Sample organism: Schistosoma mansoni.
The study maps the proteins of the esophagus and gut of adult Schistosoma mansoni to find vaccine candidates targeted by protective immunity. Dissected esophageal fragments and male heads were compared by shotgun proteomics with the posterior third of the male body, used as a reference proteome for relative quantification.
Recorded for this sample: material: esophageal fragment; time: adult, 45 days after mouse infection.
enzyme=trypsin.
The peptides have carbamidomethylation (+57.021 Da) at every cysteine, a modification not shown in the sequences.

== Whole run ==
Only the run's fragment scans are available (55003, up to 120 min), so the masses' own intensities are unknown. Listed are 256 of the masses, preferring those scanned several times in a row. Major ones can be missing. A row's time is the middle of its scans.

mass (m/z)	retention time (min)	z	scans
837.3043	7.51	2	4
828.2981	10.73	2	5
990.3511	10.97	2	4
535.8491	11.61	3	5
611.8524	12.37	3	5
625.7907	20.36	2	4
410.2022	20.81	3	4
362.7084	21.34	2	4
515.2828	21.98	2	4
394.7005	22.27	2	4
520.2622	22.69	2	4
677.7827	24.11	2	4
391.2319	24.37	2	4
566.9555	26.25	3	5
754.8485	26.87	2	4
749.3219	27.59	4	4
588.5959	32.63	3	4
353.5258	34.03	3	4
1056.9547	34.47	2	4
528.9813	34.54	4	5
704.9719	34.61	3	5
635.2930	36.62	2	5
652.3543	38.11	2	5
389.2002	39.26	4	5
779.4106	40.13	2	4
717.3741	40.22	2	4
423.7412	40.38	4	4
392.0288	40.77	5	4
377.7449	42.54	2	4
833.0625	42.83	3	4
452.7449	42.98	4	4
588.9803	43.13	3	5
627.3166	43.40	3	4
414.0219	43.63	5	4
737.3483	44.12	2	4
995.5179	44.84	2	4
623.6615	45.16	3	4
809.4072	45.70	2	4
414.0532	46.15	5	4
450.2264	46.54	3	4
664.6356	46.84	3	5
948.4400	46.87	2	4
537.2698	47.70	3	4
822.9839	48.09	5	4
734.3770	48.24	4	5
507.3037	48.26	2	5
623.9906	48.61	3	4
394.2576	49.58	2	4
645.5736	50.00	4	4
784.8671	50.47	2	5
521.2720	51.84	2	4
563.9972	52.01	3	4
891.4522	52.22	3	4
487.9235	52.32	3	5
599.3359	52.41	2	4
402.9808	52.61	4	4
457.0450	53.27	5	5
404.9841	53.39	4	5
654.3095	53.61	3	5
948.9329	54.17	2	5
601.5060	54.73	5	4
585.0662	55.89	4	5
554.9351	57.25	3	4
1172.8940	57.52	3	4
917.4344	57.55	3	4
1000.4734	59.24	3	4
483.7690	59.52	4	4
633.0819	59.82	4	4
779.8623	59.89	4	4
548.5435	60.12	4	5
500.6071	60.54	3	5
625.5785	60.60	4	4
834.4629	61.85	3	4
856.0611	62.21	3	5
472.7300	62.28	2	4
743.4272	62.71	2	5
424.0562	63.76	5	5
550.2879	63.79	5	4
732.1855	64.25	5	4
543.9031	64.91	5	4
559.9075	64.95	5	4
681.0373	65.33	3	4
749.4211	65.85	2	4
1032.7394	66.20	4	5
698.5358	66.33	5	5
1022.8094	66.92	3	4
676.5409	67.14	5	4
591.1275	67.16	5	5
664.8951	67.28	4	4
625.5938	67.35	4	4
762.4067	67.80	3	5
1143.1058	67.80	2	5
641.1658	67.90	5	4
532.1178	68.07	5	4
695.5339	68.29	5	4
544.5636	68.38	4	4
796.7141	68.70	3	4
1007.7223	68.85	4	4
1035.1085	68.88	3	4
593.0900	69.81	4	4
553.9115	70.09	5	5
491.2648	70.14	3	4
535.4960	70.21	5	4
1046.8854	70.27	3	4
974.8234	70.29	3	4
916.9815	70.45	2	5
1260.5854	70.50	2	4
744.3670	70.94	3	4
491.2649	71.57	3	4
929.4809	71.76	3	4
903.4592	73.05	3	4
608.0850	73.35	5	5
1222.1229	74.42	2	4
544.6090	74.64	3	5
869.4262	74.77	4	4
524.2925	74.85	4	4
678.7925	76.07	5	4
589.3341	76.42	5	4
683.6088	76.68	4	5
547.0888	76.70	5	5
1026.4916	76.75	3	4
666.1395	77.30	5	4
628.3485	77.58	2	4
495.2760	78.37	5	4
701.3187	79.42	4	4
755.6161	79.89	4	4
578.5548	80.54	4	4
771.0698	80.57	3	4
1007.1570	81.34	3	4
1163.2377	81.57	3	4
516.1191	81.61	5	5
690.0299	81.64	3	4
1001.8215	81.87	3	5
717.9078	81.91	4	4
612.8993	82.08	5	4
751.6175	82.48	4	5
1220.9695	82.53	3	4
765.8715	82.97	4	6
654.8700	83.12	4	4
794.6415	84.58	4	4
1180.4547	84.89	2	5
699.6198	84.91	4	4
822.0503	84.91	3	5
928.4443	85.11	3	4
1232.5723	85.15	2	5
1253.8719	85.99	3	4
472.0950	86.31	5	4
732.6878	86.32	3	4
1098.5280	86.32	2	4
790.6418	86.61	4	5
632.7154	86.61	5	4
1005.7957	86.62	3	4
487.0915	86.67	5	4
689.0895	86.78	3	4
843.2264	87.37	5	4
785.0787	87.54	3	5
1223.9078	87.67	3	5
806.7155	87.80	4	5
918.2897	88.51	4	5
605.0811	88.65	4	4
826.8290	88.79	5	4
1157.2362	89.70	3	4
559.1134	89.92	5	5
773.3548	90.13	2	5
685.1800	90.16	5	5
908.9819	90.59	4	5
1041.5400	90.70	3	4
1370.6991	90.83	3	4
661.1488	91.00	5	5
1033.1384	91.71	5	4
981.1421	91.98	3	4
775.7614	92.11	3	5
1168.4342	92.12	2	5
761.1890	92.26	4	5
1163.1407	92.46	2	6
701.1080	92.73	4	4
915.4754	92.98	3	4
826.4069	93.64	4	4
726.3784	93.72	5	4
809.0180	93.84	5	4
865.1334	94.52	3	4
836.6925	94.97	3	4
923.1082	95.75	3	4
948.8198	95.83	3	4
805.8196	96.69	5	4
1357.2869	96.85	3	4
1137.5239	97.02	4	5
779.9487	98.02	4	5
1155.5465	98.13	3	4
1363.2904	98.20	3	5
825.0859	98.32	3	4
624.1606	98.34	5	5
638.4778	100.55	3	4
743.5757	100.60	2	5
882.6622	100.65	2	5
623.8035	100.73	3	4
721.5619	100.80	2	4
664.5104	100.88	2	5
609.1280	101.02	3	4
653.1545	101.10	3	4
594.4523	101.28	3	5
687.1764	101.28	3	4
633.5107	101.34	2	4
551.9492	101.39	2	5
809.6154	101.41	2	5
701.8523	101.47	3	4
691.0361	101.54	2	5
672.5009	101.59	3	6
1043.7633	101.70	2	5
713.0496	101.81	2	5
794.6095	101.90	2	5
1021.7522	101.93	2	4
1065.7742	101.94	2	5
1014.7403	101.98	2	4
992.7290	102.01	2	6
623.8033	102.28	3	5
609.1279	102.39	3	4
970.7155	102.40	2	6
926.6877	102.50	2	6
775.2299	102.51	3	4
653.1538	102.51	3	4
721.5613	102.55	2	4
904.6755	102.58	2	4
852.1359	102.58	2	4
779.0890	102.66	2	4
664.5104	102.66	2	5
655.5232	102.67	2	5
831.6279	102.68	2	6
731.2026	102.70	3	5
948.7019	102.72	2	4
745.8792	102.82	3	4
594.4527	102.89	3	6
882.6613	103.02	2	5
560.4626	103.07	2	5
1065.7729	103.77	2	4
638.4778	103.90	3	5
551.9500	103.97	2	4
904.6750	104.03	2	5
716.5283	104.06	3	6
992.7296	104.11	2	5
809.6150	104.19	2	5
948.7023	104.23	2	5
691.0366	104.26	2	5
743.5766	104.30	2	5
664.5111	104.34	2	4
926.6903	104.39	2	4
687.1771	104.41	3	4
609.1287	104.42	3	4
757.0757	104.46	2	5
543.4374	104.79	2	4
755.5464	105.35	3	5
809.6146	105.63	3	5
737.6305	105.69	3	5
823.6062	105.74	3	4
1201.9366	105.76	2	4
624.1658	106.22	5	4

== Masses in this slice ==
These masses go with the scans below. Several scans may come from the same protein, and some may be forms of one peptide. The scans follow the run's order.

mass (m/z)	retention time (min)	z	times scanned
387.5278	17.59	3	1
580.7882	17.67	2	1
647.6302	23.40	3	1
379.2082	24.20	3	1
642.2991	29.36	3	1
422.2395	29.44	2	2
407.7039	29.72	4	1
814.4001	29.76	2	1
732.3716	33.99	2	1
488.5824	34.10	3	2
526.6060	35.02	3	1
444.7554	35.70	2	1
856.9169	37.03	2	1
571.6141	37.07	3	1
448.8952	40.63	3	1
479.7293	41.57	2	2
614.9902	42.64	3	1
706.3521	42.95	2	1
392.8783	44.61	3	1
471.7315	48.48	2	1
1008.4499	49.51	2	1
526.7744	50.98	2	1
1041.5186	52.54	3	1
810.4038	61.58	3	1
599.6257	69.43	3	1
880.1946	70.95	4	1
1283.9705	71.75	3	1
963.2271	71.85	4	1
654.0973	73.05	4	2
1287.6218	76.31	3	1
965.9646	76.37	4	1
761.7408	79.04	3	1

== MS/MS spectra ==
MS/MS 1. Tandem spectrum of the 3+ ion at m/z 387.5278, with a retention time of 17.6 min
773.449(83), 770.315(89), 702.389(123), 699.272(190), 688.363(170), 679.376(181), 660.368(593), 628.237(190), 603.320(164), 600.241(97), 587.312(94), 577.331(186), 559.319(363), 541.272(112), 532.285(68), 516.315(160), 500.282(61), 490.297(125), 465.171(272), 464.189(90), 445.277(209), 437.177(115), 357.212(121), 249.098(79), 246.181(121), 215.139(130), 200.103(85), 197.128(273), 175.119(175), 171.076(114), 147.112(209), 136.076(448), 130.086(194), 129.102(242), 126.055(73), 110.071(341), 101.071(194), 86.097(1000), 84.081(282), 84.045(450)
Proposed peptide: QSEHYAAQVK [0.99]
Peak assignments: 84.045 = Imm-E-H2O | 84.081 = Imm-K-NH3 | 101.071 = a1 | 110.071 = Imm-H | 129.102 = y1-H2O | 130.086 = y1-NH3 | 136.076 = Imm-Y | 147.112 = y1 | 246.181 = y2 | 357.212 = y3-NH3 | 445.277 = y4 | 464.189 = b4-H2O | 465.171 = b4-NH3 | 516.315 = y5 | 628.237 = b5-NH3 | 679.376 = y6 | 699.272 = b6-NH3 | 770.315 = b7-NH3

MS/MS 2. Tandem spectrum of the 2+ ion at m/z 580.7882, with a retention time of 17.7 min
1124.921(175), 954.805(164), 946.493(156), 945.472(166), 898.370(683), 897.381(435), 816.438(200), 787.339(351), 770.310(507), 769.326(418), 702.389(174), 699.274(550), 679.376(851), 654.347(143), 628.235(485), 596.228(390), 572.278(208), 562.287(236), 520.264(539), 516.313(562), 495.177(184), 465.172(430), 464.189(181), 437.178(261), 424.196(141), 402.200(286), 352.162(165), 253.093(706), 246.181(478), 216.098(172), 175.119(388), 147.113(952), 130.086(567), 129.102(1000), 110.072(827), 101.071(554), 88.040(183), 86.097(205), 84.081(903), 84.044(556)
The same neutral mass as scan 1, in a different charge state and at about the same time. The peaks in common include scan 1's y1, y2, y5 and y6.
Proposed peptide: QSEHYAAQVK [0.99]
Peak assignments: 84.044 = Imm-E-H2O | 84.081 = Imm-K-NH3 | 101.071 = a1 | 110.072 = Imm-H | 129.102 = y1-H2O | 130.086 = y1-NH3 | 147.113 = y1 | 216.098 = b2 | 246.181 = y2 | 464.189 = b4-H2O | 465.172 = b4-NH3 | 516.313 = y5 | 572.278 = precursor-NH3^2 | 628.235 = b5-NH3 | 679.376 = y6 | 699.274 = b6-NH3 | 769.326 = b7-H2O | 770.310 = b7-NH3 | 787.339 = b7 | 816.438 = y7 | 897.381 = b8-H2O | 898.370 = b8-NH3 | 945.472 = y8

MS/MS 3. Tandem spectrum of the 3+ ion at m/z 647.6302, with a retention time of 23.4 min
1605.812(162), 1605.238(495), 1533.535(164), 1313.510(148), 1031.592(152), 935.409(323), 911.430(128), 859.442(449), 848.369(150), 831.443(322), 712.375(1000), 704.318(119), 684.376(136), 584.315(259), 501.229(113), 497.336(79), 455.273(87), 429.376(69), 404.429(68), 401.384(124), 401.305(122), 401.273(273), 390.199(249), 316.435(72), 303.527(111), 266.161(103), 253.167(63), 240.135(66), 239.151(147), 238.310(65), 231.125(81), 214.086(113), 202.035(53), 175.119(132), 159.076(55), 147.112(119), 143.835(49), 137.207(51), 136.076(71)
Proposed peptide: LRANEQFM(+15.99)SGSGEQNEK [0.99]
Peak assignments: 147.112 = y1 | 253.167 = b2-NH3 | 390.199 = y3 | 455.273 = b4 | 501.229 = y4-NH3 | 584.315 = b5 | 684.376 = a6 | 704.318 = y6 | 712.375 = b6 | 831.443 = a7 | 848.369 = y8 | 859.442 = b7 | 935.409 = y9

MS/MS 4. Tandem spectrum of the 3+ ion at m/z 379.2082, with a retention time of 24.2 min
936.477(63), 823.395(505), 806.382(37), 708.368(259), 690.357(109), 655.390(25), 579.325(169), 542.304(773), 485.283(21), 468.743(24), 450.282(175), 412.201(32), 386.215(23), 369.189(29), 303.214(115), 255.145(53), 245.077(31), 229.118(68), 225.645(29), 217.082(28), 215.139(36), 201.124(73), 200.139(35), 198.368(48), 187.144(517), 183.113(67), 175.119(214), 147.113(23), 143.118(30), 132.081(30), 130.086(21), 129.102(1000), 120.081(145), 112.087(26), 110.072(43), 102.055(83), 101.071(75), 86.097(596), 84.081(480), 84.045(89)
Proposed peptide: AKLDEEFKR [0.99]
Peak assignments: 84.045 = Imm-E-H2O | 84.081 = Imm-K-NH3 | 86.097 = Imm-L/I | 102.055 = Imm-E | 112.087 = Imm-R-NH3 | 120.081 = Imm-F | 175.119 = y1 | 183.113 = b2-NH3 | 200.139 = b2 | 201.124 = int(LD-CO) | 217.082 = int(DE-CO) | 225.645 = y3^2 | 229.118 = int(LD) | 245.077 = int(DE) | 303.214 = y2 | 412.201 = y6^2 | 450.282 = y3 | 468.743 = y7^2 | 579.325 = y4 | 690.357 = y5-H2O | 708.368 = y5 | 823.395 = y6 | 936.477 = y7

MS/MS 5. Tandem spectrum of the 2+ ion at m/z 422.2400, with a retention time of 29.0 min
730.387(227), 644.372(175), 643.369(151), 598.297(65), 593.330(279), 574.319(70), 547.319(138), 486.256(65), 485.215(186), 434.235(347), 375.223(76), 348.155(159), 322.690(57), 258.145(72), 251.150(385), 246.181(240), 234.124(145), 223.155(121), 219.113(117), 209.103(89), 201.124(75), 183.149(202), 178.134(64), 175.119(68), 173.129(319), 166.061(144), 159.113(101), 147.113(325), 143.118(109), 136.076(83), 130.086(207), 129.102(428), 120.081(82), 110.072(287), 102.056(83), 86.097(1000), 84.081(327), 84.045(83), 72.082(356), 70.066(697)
Proposed peptide: LHAFEVK [0.99]
Peak assignments: 72.082 = Imm-V | 84.045 = Imm-E-H2O | 84.081 = Imm-K-NH3 | 86.097 = Imm-L/I | 102.056 = Imm-E | 110.072 = Imm-H | 120.081 = Imm-F | 129.102 = y1-H2O | 130.086 = y1-NH3 | 147.113 = y1 | 209.103 = int(HA) | 219.113 = int(AF) | 223.155 = a2 | 246.181 = y2 | 251.150 = b2 | 348.155 = int(AFE) | 375.223 = y3 | 485.215 = int(HAFE) | 593.330 = y5 | 598.297 = b5 | 730.387 = y6

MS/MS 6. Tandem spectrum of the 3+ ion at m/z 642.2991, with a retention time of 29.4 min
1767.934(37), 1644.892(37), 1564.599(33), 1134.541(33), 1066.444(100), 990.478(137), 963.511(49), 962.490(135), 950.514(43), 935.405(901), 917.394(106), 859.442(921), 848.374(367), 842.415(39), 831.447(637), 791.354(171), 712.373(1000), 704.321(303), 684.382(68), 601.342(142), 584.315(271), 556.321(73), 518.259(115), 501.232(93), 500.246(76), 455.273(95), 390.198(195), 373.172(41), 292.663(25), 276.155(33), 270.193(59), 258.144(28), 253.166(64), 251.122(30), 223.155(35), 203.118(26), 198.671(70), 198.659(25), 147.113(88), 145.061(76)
Relative to scan 3, this peptide measures about 15.99 Da lighter. Recurring here: that scan's b5, b6, b7, y1, y3, y6, y8 and y9.
Proposed peptide: LRANEQFMSGSGEQNEK [0.99]
Peak assignments: 145.061 = int(SG) | 147.113 = y1 | 251.122 = y4-NH3^2 | 253.166 = b2-NH3 | 258.144 = y2-H2O | 270.193 = b2 | 276.155 = y2 | 292.663 = b5^2 | 373.172 = y3-NH3 | 390.198 = y3 | 455.273 = b4 | 500.246 = y4-H2O | 501.232 = y4-NH3 | 518.259 = y4 | 556.321 = a5 | 584.315 = b5 | 684.382 = a6 | 704.321 = y6 | 712.373 = b6 | 791.354 = y7 | 831.447 = a7 | 842.415 = b7-NH3 | 848.374 = y8 | 859.442 = b7 | 917.394 = y9-H2O | 935.405 = y9 | 962.490 = a8 | 990.478 = b8 | 1066.444 = y10 | 1134.541 = b10

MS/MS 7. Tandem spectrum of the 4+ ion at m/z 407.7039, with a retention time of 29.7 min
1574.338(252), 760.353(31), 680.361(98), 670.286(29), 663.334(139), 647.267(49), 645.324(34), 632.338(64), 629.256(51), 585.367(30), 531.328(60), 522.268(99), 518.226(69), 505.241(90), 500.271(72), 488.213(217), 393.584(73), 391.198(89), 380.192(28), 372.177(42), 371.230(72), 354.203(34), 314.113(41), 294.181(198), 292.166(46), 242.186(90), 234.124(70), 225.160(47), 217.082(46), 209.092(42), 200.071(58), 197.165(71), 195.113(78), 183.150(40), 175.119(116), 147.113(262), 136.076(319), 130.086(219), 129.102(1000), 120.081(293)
Proposed peptide: KLEEYKDEANNFK [0.99]
Peak assignments: 120.081 = Imm-F | 129.102 = y1-H2O | 130.086 = y1-NH3 | 136.076 = Imm-Y | 147.113 = y1 | 225.160 = b2-NH3 | 242.186 = b2 | 292.166 = int(YK) | 294.181 = y2 | 354.203 = b3-NH3 | 371.230 = b3 | 372.177 = int(LEE) | 391.198 = y3-NH3 | 500.271 = b4 | 505.241 = y4-NH3 | 522.268 = y4 | 645.324 = b5-H2O | 663.334 = b5

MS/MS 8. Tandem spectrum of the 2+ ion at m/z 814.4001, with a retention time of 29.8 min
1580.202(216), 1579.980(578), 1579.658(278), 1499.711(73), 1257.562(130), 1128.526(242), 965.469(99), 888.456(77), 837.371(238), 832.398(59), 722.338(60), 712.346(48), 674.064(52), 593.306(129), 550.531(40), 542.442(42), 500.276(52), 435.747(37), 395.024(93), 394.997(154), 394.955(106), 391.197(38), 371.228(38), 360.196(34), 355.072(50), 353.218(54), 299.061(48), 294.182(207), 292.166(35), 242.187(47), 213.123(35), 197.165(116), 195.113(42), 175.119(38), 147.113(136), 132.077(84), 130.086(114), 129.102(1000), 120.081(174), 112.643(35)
The same neutral mass as scan 7, at another charge and at about the same time. Recurring here: scan 7's b2, b3, b4, y1 and y2.
Proposed peptide: KLEEYKDEANNFK [0.99]
Peak assignments: 120.081 = Imm-F | 129.102 = y1-H2O | 130.086 = y1-NH3 | 147.113 = y1 | 242.187 = b2 | 294.182 = y2 | 353.218 = b3-H2O | 371.228 = b3 | 391.197 = y3-NH3 | 500.276 = b4 | 593.306 = y5 | 722.338 = y6 | 837.371 = y7 | 888.456 = b7-H2O | 965.469 = y8 | 1128.526 = y9 | 1257.562 = y10 | 1499.711 = y12

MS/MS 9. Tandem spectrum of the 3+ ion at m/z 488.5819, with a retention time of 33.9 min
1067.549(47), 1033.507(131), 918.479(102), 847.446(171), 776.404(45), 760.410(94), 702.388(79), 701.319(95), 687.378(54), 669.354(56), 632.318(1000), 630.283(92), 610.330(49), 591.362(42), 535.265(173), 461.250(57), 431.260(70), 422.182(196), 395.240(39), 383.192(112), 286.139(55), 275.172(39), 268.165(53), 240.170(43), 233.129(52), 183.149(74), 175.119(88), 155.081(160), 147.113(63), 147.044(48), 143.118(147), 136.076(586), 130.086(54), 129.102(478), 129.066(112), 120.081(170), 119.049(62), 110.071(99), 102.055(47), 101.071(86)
Proposed peptide: YPGIDASKPISCR [0.99]
Peak assignments: 136.076 = Imm-Y | 155.081 = int(PG) | 175.119 = y1 | 233.129 = a2 | 268.165 = int(PGI) | 286.139 = int(GID) | 383.192 = int(PGID) | 422.182 = y3 | 535.265 = y4 | 632.318 = y5 | 760.410 = y6 | 847.446 = y7 | 918.479 = y8 | 1033.507 = y9

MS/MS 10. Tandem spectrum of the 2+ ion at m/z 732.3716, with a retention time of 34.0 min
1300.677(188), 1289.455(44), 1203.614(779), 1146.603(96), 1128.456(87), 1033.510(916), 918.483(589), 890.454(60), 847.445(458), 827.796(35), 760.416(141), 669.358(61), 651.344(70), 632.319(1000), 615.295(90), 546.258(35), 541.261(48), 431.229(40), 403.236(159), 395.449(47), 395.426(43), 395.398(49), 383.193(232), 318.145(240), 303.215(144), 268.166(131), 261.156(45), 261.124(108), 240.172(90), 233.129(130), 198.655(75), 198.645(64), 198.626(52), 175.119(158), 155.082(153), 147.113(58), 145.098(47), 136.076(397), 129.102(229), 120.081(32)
The same neutral mass as scan 9, in a different charge state and at about the same time. Shared peaks include scan 9's y1, y5, y6, y7, y8 and y9.
Proposed peptide: YPGIDASKPISCR [0.99]
Peak assignments: 136.076 = Imm-Y | 155.082 = int(PG) | 175.119 = y1 | 233.129 = a2 | 261.124 = b2 | 268.166 = int(PGI) | 318.145 = b3 | 383.193 = int(PGID) | 403.236 = a4 | 431.229 = b4 | 541.261 = int(PGIDAS) | 546.258 = b5 | 615.295 = y5-NH3 | 632.319 = y5 | 760.416 = y6 | 847.445 = y7 | 918.483 = y8 | 1033.510 = y9 | 1146.603 = y10 | 1203.614 = y11 | 1300.677 = y12

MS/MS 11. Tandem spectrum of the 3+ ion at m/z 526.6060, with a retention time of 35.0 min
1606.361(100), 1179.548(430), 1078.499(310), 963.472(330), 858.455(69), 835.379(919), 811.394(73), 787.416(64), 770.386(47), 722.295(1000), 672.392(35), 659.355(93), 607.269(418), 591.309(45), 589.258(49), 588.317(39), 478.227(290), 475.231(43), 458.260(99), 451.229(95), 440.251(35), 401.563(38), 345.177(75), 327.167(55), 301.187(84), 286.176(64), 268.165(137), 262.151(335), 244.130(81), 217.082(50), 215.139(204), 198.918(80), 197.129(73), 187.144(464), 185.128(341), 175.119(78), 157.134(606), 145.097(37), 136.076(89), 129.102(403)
Proposed peptide: IATLTDKIDESESR [0.99]
Peak assignments: 157.134 = a2 | 175.119 = y1 | 185.128 = b2 | 187.144 = int(TL-CO) | 197.129 = int(TL-H2O) | 215.139 = int(TL) | 217.082 = int(TD) | 244.130 = int(DK) | 262.151 = y2 | 268.165 = b3-H2O | 286.176 = b3 | 327.167 = int(TDK-H2O) | 345.177 = int(TDK) | 458.260 = int(LTDK) | 478.227 = y4 | 589.258 = y5-H2O | 607.269 = y5 | 722.295 = y6 | 835.379 = y7 | 963.472 = y8 | 1078.499 = y9 | 1179.548 = y10

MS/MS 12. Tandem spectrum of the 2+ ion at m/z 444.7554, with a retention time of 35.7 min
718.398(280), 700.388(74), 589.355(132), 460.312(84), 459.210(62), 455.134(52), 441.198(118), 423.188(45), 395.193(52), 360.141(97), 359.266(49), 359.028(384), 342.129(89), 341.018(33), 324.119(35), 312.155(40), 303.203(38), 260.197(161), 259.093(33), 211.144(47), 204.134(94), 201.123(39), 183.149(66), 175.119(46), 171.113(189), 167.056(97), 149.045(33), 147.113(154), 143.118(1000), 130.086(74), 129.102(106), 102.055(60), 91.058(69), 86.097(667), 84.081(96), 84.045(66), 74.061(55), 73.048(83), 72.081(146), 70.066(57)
Proposed peptide: GLEETVIK [0.99]
Peak assignments: 72.081 = Imm-V | 74.061 = Imm-T | 84.045 = Imm-E-H2O | 84.081 = Imm-K-NH3 | 86.097 = Imm-L/I | 102.055 = Imm-E | 129.102 = y1-H2O | 130.086 = y1-NH3 | 143.118 = a2 | 147.113 = y1 | 171.113 = b2 | 201.123 = int(TV) | 259.093 = int(EE) | 260.197 = y2 | 342.129 = int(EET-H2O) | 359.266 = y3 | 360.141 = int(EET) | 459.210 = int(EETV) | 460.312 = y4 | 589.355 = y5 | 700.388 = y6-H2O | 718.398 = y6

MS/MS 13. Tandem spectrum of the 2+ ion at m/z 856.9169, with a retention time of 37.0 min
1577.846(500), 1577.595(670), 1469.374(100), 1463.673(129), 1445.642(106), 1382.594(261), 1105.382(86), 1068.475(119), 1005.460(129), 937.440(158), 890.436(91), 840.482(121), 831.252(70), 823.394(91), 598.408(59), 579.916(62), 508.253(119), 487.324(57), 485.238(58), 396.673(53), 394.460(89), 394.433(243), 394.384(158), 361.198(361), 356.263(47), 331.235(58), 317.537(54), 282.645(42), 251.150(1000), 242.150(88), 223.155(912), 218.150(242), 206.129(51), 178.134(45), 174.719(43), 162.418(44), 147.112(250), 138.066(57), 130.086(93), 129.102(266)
Proposed peptide: HLQETVDNMNAEIAK [0.99]
Peak assignments: 129.102 = y1-H2O | 130.086 = y1-NH3 | 147.112 = y1 | 218.150 = y2 | 223.155 = a2 | 242.150 = int(LQ) | 251.150 = b2 | 331.235 = y3 | 361.198 = b3-H2O | 508.253 = b4 | 823.394 = b7 | 890.436 = y8 | 937.440 = b8 | 1005.460 = y9 | 1068.475 = b9 | 1382.594 = b12 | 1445.642 = y13-NH3

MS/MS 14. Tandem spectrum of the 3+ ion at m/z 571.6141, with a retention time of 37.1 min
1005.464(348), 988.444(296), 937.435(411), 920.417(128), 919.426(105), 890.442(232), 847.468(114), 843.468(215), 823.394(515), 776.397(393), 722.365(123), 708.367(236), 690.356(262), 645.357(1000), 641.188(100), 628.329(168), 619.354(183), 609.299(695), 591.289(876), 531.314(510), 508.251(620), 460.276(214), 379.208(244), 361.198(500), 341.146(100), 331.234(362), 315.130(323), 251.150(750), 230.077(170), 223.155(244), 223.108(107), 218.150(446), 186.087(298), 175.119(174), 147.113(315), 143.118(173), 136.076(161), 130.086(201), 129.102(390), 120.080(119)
The same neutral mass as scan 13, at another charge and at about the same time. Recurring here: that scan's b4, b7, b8, y1, y2, y3, y8 and y9.
Proposed peptide: HLQETVDNMNAEIAK [0.99]
Peak assignments: 129.102 = y1-H2O | 130.086 = y1-NH3 | 147.113 = y1 | 186.087 = int(NA) | 218.150 = y2 | 223.155 = a2 | 230.077 = int(DN) | 251.150 = b2 | 315.130 = int(NAE) | 331.234 = y3 | 361.198 = b3-H2O | 379.208 = b3 | 460.276 = y4 | 508.251 = b4 | 531.314 = y5 | 591.289 = b5-H2O | 609.299 = b5 | 628.329 = y6-NH3 | 645.357 = y6 | 690.356 = b6-H2O | 708.367 = b6 | 776.397 = y7 | 823.394 = b7 | 890.442 = y8 | 919.426 = b8-H2O | 920.417 = b8-NH3 | 937.435 = b8 | 988.444 = y9-NH3 | 1005.464 = y9

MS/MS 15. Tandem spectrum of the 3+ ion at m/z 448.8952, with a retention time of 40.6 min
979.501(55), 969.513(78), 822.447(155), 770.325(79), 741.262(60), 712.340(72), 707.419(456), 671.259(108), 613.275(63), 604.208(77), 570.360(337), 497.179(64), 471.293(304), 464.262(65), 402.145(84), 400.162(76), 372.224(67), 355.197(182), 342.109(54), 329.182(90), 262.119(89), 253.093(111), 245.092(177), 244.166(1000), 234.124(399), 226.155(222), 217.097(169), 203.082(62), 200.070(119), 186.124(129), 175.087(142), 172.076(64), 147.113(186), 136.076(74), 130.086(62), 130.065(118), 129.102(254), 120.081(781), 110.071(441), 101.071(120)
Proposed peptide: NFNFDHVVQPK [0.99]
Peak assignments: 101.071 = Imm-Q | 110.071 = Imm-H | 120.081 = Imm-F | 129.102 = y1-H2O | 130.086 = y1-NH3 | 147.113 = y1 | 226.155 = y2-H2O | 234.124 = a2 | 244.166 = y2 | 245.092 = b2-NH3 | 253.093 = int(DH) | 262.119 = b2 | 355.197 = y3-NH3 | 372.224 = y3 | 400.162 = int(FDH) | 464.262 = int(HVVQ) | 471.293 = y4 | 570.360 = y5 | 707.419 = y6 | 822.447 = y7 | 969.513 = y8

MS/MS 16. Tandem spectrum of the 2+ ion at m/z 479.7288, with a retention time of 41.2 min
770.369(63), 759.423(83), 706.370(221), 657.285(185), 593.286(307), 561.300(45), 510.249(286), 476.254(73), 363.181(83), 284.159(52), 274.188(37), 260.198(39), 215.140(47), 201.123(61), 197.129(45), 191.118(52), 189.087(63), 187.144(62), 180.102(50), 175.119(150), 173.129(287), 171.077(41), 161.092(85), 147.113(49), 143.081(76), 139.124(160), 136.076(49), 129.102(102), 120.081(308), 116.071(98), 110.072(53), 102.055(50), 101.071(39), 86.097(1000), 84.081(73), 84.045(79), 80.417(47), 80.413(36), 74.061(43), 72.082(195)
Proposed peptide: STLM(+15.99)FGMR [0.99]
Peak assignments: 74.061 = Imm-T | 86.097 = Imm-L/I | 120.081 = Imm-F | 161.092 = a2 | 171.077 = b2-H2O | 175.119 = y1 | 187.144 = int(TL-CO) | 189.087 = b2 | 197.129 = int(TL-H2O) | 215.140 = int(TL) | 284.159 = b3-H2O | 363.181 = y3 | 510.249 = y4 | 593.286 = y5-CH4SO | 657.285 = y5 | 706.370 = y6-CH4SO | 770.369 = y6

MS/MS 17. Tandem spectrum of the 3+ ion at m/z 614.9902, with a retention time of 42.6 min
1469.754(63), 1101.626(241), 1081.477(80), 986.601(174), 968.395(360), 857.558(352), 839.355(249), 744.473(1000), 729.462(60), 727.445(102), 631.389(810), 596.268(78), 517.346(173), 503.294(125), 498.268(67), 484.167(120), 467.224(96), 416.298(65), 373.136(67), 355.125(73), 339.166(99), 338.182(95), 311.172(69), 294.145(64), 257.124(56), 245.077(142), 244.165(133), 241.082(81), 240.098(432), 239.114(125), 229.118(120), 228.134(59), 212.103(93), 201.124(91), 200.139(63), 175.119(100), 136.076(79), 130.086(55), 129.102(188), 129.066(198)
Proposed peptide: QQVEEQDEIINTLRK [0.99]
Peak assignments: 129.102 = y1-H2O | 130.086 = y1-NH3 | 200.139 = y3-NH3^2 | 201.124 = int(VE-CO) | 228.134 = int(QV) | 229.118 = int(VE) | 239.114 = b2-H2O | 240.098 = b2-NH3 | 245.077 = int(DE) | 257.124 = b2 | 338.182 = b3-H2O | 339.166 = b3-NH3 | 355.125 = int(EQD-H2O) | 373.136 = int(EQD) | 416.298 = y3 | 467.224 = b4-H2O | 517.346 = y4 | 596.268 = b5-H2O | 631.389 = y5 | 727.445 = y6-NH3 | 744.473 = y6 | 839.355 = b7-H2O | 857.558 = y7 | 968.395 = b8-H2O | 986.601 = y8 | 1081.477 = b9-H2O | 1101.626 = y9 | 1469.754 = y12-H2O

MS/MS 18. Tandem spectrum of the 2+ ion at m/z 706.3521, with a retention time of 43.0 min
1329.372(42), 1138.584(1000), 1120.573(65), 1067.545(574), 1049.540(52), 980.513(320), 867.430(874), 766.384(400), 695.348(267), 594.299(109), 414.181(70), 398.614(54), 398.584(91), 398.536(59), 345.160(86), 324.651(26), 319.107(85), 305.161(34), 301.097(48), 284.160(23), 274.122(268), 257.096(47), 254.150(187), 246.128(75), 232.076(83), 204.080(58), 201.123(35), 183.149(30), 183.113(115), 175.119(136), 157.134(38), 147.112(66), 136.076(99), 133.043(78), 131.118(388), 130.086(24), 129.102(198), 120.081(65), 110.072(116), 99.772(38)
Proposed peptide: LCASLTATGNTFR [0.99]
Peak assignments: 120.081 = Imm-F | 133.043 = Imm-C(cam) | 175.119 = y1 | 183.113 = int(SL-H2O) | 201.123 = int(SL) | 204.080 = int(CA-CO) | 232.076 = int(CA) | 246.128 = a2 | 274.122 = b2 | 301.097 = int(CAS-H2O) | 305.161 = y2-NH3 | 319.107 = int(CAS) | 345.160 = b3 | 414.181 = b4-H2O | 594.299 = y5 | 695.348 = y6 | 766.384 = y7 | 867.430 = y8 | 980.513 = y9 | 1049.540 = y10-H2O | 1067.545 = y10 | 1120.573 = y11-H2O | 1138.584 = y11

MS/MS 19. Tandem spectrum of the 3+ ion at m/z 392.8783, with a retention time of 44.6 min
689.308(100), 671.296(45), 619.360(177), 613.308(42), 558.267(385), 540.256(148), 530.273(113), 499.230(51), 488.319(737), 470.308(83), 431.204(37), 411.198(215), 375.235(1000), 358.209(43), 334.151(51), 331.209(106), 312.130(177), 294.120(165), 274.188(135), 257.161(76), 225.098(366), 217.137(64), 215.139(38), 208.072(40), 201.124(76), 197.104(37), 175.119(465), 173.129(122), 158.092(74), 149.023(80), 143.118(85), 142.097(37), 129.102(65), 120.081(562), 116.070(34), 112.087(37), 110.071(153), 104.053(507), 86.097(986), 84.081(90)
Proposed peptide: SHSVFMITVR [0.99]
Peak assignments: 86.097 = Imm-L/I | 104.053 = Imm-M | 110.071 = Imm-H | 112.087 = Imm-R-NH3 | 120.081 = Imm-F | 158.092 = y1-NH3 | 173.129 = int(TV-CO) | 175.119 = y1 | 197.104 = a2 | 201.124 = int(TV) | 215.139 = int(IT) | 225.098 = b2 | 257.161 = y2-NH3 | 274.188 = y2 | 294.120 = b3-H2O | 312.130 = b3 | 358.209 = y3-NH3 | 375.235 = y3 | 411.198 = b4 | 470.308 = y4-H2O | 488.319 = y4 | 530.273 = a5 | 540.256 = b5-H2O | 558.267 = b5 | 619.360 = y5 | 671.296 = b6-H2O | 689.308 = b6

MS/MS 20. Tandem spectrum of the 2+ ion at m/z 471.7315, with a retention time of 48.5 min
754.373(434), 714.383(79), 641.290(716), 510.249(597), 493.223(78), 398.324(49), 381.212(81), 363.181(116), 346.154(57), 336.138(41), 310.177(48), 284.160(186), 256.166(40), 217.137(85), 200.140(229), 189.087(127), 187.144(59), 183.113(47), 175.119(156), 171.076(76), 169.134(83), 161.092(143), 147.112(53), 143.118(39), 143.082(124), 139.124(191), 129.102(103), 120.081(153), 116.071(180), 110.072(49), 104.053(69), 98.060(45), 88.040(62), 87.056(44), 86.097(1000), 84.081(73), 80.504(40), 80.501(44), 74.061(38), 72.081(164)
Compared with scan 16, this peptide measures about 15.99 Da lighter. The peaks in common include scan 16's b2, y1, y3 and y4. Shifted by that mass: scan 16's y5 to 641.290, y6 to 754.373.
Proposed peptide: STLMFGMR [0.99]
Peak assignments: 74.061 = Imm-T | 86.097 = Imm-L/I | 104.053 = Imm-M | 120.081 = Imm-F | 161.092 = a2 | 171.076 = b2-H2O | 175.119 = y1 | 189.087 = b2 | 284.160 = b3-H2O | 336.138 = int(MFG) | 346.154 = y3-NH3 | 363.181 = y3 | 493.223 = y4-NH3 | 510.249 = y4 | 641.290 = y5 | 754.373 = y6

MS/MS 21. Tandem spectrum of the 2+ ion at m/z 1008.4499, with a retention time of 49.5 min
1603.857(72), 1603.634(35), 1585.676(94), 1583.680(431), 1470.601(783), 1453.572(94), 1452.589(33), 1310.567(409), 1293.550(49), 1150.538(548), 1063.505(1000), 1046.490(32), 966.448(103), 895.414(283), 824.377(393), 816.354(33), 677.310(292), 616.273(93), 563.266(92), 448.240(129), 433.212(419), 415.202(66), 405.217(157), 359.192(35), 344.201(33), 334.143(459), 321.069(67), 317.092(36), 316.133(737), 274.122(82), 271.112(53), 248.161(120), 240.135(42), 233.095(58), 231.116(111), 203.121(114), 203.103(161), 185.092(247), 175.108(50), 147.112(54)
Proposed peptide: TTMVICCSPAAFNDAETK [0.99]
Peak assignments: 147.112 = y1 | 175.108 = a2 | 185.092 = b2-H2O | 203.103 = b2 | 203.121 = int(MV-CO) | 231.116 = int(MV) | 233.095 = int(TM) | 240.135 = int(PAA) | 248.161 = y2 | 274.122 = int(IC) | 316.133 = b3-H2O | 321.069 = int(CC) | 334.143 = b3 | 344.201 = int(MVI) | 359.192 = y3-H2O | 405.217 = a4 | 415.202 = b4-H2O | 433.212 = b4 | 448.240 = y4 | 563.266 = y5 | 616.273 = int(PAAFND) | 677.310 = y6 | 824.377 = y7 | 895.414 = y8 | 966.448 = y9 | 1063.505 = y10 | 1150.538 = y11 | 1293.550 = y12-NH3 | 1310.567 = y12 | 1452.589 = y13-H2O | 1453.572 = y13-NH3 | 1470.601 = y13 | 1583.680 = y14

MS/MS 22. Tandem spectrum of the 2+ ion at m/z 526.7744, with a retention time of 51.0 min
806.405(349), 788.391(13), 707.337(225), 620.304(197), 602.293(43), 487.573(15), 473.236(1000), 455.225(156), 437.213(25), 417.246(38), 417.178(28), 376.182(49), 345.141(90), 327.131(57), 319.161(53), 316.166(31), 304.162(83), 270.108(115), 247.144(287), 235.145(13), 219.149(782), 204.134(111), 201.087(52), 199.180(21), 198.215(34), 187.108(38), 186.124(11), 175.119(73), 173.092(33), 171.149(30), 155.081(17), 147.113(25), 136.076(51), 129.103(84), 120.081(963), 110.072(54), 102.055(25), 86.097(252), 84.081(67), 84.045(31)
Proposed peptide: FVVSFPGDGK [0.99]
Peak assignments: 84.081 = Imm-K-NH3 | 120.081 = Imm-F | 129.103 = y1-H2O | 147.113 = y1 | 155.081 = int(PG) | 186.124 = y2-H2O | 187.108 = y2-NH3 | 204.134 = y2 | 219.149 = a2 | 247.144 = b2 | 270.108 = int(PGD) | 319.161 = y3 | 327.131 = int(PGDG) | 376.182 = y4 | 417.178 = int(FPGD) | 455.225 = y5-H2O | 473.236 = y5 | 602.293 = y6-H2O | 620.304 = y6 | 707.337 = y7 | 788.391 = y8-H2O | 806.405 = y8

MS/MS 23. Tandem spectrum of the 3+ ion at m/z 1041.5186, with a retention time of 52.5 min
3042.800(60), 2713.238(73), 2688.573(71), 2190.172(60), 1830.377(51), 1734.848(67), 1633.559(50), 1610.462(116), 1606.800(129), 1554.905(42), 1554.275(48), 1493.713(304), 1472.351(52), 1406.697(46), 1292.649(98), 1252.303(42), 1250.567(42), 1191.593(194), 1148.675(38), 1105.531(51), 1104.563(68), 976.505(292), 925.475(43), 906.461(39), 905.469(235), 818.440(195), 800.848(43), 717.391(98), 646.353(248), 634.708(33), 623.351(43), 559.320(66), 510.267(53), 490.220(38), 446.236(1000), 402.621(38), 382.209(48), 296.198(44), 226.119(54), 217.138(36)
Proposed peptide: LMSDSISATTPQGVQLSNTSQASTASLPSSR [0.90]
Peak assignments: 217.138 = a2 | 226.119 = int(PQ) | 382.209 = int(PQGV) | 446.236 = y4 | 510.267 = int(PQGVQ) | 559.320 = y5 | 623.351 = int(PQGVQL) | 646.353 = y6 | 717.391 = y7 | 818.440 = y8 | 905.469 = y9 | 976.505 = y10 | 1104.563 = y11 | 1191.593 = y12 | 1292.649 = y13 | 1406.697 = y14 | 1493.713 = y15 | 1606.800 = y16 | 1734.848 = y17

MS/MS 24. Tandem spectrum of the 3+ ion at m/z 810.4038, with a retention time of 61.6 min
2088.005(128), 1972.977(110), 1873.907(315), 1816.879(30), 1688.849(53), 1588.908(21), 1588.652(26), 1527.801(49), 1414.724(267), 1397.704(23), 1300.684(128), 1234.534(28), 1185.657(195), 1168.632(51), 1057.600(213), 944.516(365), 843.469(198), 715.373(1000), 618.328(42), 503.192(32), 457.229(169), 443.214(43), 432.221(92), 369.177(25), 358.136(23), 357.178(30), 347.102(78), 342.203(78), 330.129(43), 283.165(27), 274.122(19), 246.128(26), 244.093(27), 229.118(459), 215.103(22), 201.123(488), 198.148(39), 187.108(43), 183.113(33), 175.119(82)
Proposed peptide: DLIDVGECLNDQLTKPSVGAER [0.99]
Peak assignments: 175.119 = y1 | 187.108 = int(SV) | 201.123 = a2 | 215.103 = int(DV) | 229.118 = b2 | 244.093 = int(DQ) | 246.128 = int(CL-CO) | 274.122 = int(CL) | 342.203 = b3 | 347.102 = int(GEC) | 357.178 = int(DQL) | 358.136 = int(NDQ) | 432.221 = y4 | 457.229 = b4 | 503.192 = int(CLND) | 715.373 = y7 | 843.469 = y8 | 944.516 = y9 | 1057.600 = y10 | 1168.632 = y11-NH3 | 1185.657 = y11 | 1300.684 = y12 | 1397.704 = y13-NH3 | 1414.724 = y13 | 1527.801 = y14 | 1816.879 = y16 | 1873.907 = y17 | 1972.977 = y18 | 2088.005 = y19

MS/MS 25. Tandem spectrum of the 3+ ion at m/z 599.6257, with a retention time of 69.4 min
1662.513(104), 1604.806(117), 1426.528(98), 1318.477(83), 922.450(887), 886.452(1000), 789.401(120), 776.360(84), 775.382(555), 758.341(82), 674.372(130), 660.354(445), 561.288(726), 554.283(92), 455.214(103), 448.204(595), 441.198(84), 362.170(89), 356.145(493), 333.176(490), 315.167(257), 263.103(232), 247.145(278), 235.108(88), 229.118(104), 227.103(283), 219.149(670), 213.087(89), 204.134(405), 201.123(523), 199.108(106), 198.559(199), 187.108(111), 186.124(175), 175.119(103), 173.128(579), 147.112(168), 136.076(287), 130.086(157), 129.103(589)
Proposed peptide: FVSSPEEVFDVIDEGK [0.99]
Peak assignments: 129.103 = y1-H2O | 130.086 = y1-NH3 | 147.112 = y1 | 186.124 = y2-H2O | 187.108 = y2-NH3 | 199.108 = int(PE-CO) | 201.123 = int(EV-CO) | 204.134 = y2 | 219.149 = a2 | 227.103 = int(PE) | 229.118 = int(EV) | 235.108 = int(FD-CO) | 247.145 = b2 | 263.103 = int(FD) | 315.167 = y3-H2O | 333.176 = y3 | 356.145 = int(PEE) | 362.170 = int(VFD) | 448.204 = y4 | 455.214 = int(PEEV) | 561.288 = y5 | 660.354 = y6 | 758.341 = b7-H2O | 775.382 = y7 | 922.450 = y8

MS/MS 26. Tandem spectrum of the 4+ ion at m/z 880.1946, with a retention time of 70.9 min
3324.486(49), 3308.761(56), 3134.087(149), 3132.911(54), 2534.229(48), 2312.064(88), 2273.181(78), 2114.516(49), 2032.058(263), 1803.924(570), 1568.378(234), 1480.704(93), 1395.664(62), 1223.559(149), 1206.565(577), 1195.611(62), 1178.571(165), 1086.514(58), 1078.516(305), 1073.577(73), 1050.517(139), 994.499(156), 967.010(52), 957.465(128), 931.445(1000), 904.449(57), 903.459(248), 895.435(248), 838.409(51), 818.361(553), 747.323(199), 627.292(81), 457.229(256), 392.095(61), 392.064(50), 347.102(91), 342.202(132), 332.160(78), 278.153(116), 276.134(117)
Relative to scan 24, the neutral mass is about 1088.56 Da heavier. The peaks in common include scan 24's b3 and b4. Moved by the same mass: scan 24's y7 to 1803.924 (y16 here).
Proposed peptide: DLIDVGECLNDQLTKPSVGAERLDEEFTVVR [0.60]
Peak assignments: 342.202 = b3 | 457.229 = b4 | 1073.577 = y19^2 | 1803.924 = y16

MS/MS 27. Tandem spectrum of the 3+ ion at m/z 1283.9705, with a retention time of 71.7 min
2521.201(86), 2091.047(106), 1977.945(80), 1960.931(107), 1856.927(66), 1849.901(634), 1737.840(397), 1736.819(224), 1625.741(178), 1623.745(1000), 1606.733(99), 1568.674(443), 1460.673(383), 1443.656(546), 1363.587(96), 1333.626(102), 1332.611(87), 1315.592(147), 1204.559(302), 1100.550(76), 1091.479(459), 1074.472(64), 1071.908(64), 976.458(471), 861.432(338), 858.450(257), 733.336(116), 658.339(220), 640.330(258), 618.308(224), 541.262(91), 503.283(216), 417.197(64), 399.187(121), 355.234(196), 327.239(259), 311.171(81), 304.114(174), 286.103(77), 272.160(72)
Proposed peptide: VAAISDTLSSTAGGVGDEQLQLLYQQLDDKDDEINK [0.90]
Peak assignments: 272.160 = int(AIS) | 286.103 = int(SDT-H2O) | 304.114 = int(SDT) | 327.239 = a4 | 355.234 = b4 | 417.197 = int(ISDT) | 503.283 = y4 | 618.308 = y5 | 640.330 = b7-H2O | 658.339 = b7 | 733.336 = y6 | 858.450 = b9 | 861.432 = y7 | 976.458 = y8 | 1074.472 = y9-NH3 | 1091.479 = y9 | 1204.559 = y10 | 1315.592 = y11-NH3 | 1332.611 = y11 | 1333.626 = y11 iso1 | 1443.656 = y12-NH3 | 1460.673 = y12 | 1606.733 = y13-NH3 | 1623.745 = y13 | 1736.819 = y14 | 1849.901 = y15 | 1960.931 = y16-NH3 | 1977.945 = y16 | 2091.047 = y17

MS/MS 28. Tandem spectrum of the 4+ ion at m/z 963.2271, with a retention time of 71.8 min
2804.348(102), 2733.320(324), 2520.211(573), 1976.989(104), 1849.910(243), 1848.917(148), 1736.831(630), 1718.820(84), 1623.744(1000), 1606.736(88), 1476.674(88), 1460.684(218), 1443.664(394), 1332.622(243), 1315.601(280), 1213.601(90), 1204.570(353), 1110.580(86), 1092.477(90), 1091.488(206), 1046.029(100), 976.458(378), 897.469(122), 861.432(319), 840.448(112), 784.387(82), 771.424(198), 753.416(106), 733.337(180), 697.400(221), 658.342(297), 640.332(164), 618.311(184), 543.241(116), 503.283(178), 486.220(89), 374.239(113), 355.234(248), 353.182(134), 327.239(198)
The same neutral mass as scan 27, in a different charge state and at about the same time. The peaks in common include scan 27's y8, y9, y10, y11, y12, y13, y14 and y15.
Proposed peptide: VAAISDTLSSTAGGVGDEQLQLLYQQLDDKDDEINK [0.99]
Peak assignments: 327.239 = a4 | 355.234 = b4 | 374.239 = y3 | 486.220 = int(DEQL) | 503.283 = y4 | 618.311 = y5 | 640.332 = b7-H2O | 658.342 = b7 | 733.337 = y6 | 753.416 = b8-H2O | 771.424 = b8 | 840.448 = b9-H2O | 861.432 = y7 | 976.458 = y8 | 1046.029 = y17^2 | 1091.488 = y9 | 1204.570 = y10 | 1213.601 = b14-H2O | 1315.601 = y11-NH3 | 1332.622 = y11 | 1443.664 = y12-NH3 | 1460.684 = y12 | 1606.736 = y13-NH3 | 1623.744 = y13 | 1718.820 = y14-H2O | 1736.831 = y14 | 1849.910 = y15 | 2520.211 = y21 | 2733.320 = y24 | 2804.348 = y25

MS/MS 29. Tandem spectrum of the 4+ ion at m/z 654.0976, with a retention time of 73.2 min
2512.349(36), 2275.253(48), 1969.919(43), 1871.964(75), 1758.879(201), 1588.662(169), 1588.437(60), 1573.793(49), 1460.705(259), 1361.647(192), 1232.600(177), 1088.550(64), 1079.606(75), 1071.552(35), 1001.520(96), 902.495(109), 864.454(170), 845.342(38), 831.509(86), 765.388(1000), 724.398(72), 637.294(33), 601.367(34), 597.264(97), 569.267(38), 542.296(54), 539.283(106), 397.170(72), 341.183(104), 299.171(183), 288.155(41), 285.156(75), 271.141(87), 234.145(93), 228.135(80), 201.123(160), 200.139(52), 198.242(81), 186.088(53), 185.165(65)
Proposed peptide: SLSALGNVINALVEGSSHVPYRDSK [0.99]
Peak assignments: 186.088 = int(NA) | 200.139 = int(IN-CO) | 201.123 = b2 | 228.135 = int(IN) | 234.145 = y2 | 271.141 = int(GNV) | 285.156 = int(LGN) | 288.155 = b3 | 299.171 = int(INA) | 341.183 = b4-H2O | 724.398 = b8-H2O | 765.388 = y6 | 864.454 = y7 | 1001.520 = y8 | 1071.552 = y20^2 | 1088.550 = y9 | 1232.600 = y11 | 1361.647 = y12 | 1460.705 = y13 | 1573.793 = y14 | 1758.879 = y16 | 1871.964 = y17

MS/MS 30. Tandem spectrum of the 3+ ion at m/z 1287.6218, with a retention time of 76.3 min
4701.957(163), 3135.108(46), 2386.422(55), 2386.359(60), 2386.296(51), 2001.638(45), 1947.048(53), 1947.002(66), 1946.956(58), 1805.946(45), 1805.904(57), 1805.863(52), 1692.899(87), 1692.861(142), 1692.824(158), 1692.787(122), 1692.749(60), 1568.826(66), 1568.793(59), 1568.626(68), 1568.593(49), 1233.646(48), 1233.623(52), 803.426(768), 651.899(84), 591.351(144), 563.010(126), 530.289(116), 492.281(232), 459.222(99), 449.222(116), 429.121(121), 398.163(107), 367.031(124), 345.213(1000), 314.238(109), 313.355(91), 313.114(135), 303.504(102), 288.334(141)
Proposed peptide: GGESVSQAEWFTETQYLAAIDDTKDITTPDVFPTK [0.60]
Peak assignments: 313.114 = b4-H2O | 345.213 = y3 | 459.222 = int(PDVF) | 492.281 = y4 | 591.351 = y5 | 803.426 = y7 | 1233.646 = y11 | 1692.824 = y15 | 1805.904 = y16

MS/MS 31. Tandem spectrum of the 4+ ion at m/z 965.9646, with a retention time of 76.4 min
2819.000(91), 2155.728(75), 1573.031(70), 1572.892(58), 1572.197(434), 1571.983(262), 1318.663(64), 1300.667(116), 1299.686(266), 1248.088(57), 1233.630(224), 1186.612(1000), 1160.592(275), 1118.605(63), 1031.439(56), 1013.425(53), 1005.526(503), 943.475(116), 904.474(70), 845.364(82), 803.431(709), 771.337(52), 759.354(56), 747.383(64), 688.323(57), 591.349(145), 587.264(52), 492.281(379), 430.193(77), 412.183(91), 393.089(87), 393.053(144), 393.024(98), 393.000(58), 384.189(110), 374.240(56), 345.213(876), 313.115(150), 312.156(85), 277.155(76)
Proposed peptide: GGESVSQAEWFTETQYLAAIDDTKDITTPDVFPTK [0.90]
Peak assignments: 277.155 = int(YL) | 312.156 = int(PDV) | 313.115 = b4-H2O | 345.213 = y3 | 412.183 = b5-H2O | 430.193 = b5 | 492.281 = y4 | 591.349 = y5 | 803.431 = y7 | 845.364 = b9 | 904.474 = y8 | 1005.526 = y9 | 1013.425 = b10-H2O | 1031.439 = b10 | 1118.605 = y10 | 1233.630 = y11

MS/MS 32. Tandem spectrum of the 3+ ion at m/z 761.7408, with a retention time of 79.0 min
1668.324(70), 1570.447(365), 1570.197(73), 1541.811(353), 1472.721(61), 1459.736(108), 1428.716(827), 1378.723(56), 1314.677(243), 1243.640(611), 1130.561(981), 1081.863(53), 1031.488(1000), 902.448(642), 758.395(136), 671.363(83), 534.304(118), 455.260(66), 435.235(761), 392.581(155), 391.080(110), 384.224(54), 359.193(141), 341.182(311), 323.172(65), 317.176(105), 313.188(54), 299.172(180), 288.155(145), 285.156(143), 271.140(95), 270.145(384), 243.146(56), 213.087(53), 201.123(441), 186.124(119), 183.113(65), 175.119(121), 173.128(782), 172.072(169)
Relative to scan 29, the neutral mass is about 330.16 Da lighter. Recurring here: scan 29's b2 and b3. Shifted by that mass: scan 29's y6 to 435.235 (y3 here), y7 to 534.304 (y4 here), y8 to 671.363 (y5 here), y9 to 758.395 (y6 here), y11 to 902.448 (y8 here).
Proposed peptide: SLSALGNVINALVEGSSHVPYR [0.99]
Peak assignments: 172.072 = int(GN) | 173.128 = a2 | 175.119 = y1 | 183.113 = b2-H2O | 201.123 = b2 | 270.145 = b3-H2O | 271.140 = int(GNV) | 285.156 = int(LGN) | 288.155 = b3 | 299.172 = int(INA) | 341.182 = b4-H2O | 359.193 = b4 | 384.224 = int(LGNV) | 435.235 = y3 | 534.304 = y4 | 671.363 = y5 | 758.395 = y6 | 902.448 = y8 | 1031.488 = y9 | 1130.561 = y10 | 1243.640 = y11 | 1314.677 = y12 | 1428.716 = y13 | 1541.811 = y14

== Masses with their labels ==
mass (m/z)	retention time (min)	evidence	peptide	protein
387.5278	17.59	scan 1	QSEHYAAQVK	Kinesin heavy chain (A0A3Q0KBF8)
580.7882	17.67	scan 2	QSEHYAAQVK	Kinesin heavy chain (A0A3Q0KBF8)
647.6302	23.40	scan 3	LRANEQFM(+15.99)SGSGEQNEK	Kinesin heavy chain (A0A3Q0KBF8)
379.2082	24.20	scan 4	AKLDEEFKR	Kinesin heavy chain (A0A3Q0KBF8)
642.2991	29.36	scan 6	LRANEQFMSGSGEQNEK	Kinesin heavy chain (A0A3Q0KBF8)
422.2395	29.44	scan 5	LHAFEVK	Kinesin heavy chain (A0A3Q0KBF8)
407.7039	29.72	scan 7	KLEEYKDEANNFK	Kinesin heavy chain (A0A3Q0KBF8)
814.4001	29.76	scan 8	KLEEYKDEANNFK	Kinesin heavy chain (A0A3Q0KBF8)
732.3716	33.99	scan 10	YPGIDASKPISCR	Protein sleepless (G4LZC5)
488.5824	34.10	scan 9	YPGIDASKPISCR	Protein sleepless (G4LZC5)
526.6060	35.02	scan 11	IATLTDKIDESESR	Kinesin heavy chain (A0A3Q0KBF8)
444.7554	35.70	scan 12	GLEETVIK	Kinesin heavy chain (A0A3Q0KBF8)
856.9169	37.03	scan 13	HLQETVDNMNAEIAK	Kinesin heavy chain (A0A3Q0KBF8)
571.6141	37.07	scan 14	HLQETVDNMNAEIAK	Kinesin heavy chain (A0A3Q0KBF8)
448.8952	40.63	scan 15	NFNFDHVVQPK	Kinesin heavy chain (A0A3Q0KBF8)
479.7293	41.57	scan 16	STLM(+15.99)FGMR	Kinesin heavy chain (A0A3Q0KBF8)
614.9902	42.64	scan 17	QQVEEQDEIINTLRK	Kinesin heavy chain (A0A3Q0KBF8)
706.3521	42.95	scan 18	LCASLTATGNTFR	Sorting nexin, putative (A0A3Q0KSM7)
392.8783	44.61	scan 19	SHSVFMITVR	Kinesin heavy chain (A0A3Q0KBF8)
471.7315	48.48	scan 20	STLMFGMR	Kinesin heavy chain (A0A3Q0KBF8)
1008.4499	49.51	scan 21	TTMVICCSPAAFNDAETK	Kinesin heavy chain (A0A3Q0KBF8)
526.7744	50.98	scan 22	FVVSFPGDGK	Kinesin heavy chain (A0A3Q0KBF8)
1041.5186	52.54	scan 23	LMSDSISATTPQGVQLSNTSQASTASLPSSR	Kinesin heavy chain (A0A3Q0KBF8)
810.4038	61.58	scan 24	DLIDVGECLNDQLTKPSVGAER	Kinesin heavy chain (A0A3Q0KBF8)
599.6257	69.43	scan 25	FVSSPEEVFDVIDEGK	Kinesin heavy chain (A0A3Q0KBF8)
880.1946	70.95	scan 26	DLIDVGECLNDQLTKPSVGAERLDEEFTVVR (uncertain)	Kinesin heavy chain (A0A3Q0KBF8), if the peptide is right
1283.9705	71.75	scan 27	VAAISDTLSSTAGGVGDEQLQLLYQQLDDKDDEINK	Kinesin heavy chain (A0A3Q0KBF8)
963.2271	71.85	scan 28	VAAISDTLSSTAGGVGDEQLQLLYQQLDDKDDEINK	Kinesin heavy chain (A0A3Q0KBF8)
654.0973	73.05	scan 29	SLSALGNVINALVEGSSHVPYRDSK	Kinesin heavy chain (A0A3Q0KBF8)
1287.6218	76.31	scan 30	GGESVSQAEWFTETQYLAAIDDTKDITTPDVFPTK (uncertain)	Kinesin heavy chain (A0A3Q0KBF8), if the peptide is right
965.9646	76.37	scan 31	GGESVSQAEWFTETQYLAAIDDTKDITTPDVFPTK	Kinesin heavy chain (A0A3Q0KBF8)
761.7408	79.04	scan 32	SLSALGNVINALVEGSSHVPYR	Kinesin heavy chain (A0A3Q0KBF8)

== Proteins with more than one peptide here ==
- Scans 1, 2, 3, 4, 5, 6, 7, 8, 11, 12, 13, 14, 15, 16, 17, 19, 20, 21, 22, 23, 24, 25, 27, 28, 29, 31 and 32: 21 peptides of Kinesin heavy chain (A0A3Q0KBF8). These scans cover residues 25-34, 43-53, 170-185, 202-211, 255-279, 294-319, 368-469, 479-493, 589-610, 664-684, 687-718, 728-746, 758-770 and 813-820 of its 1040 residues. Scans 26 and 30 may belong here too.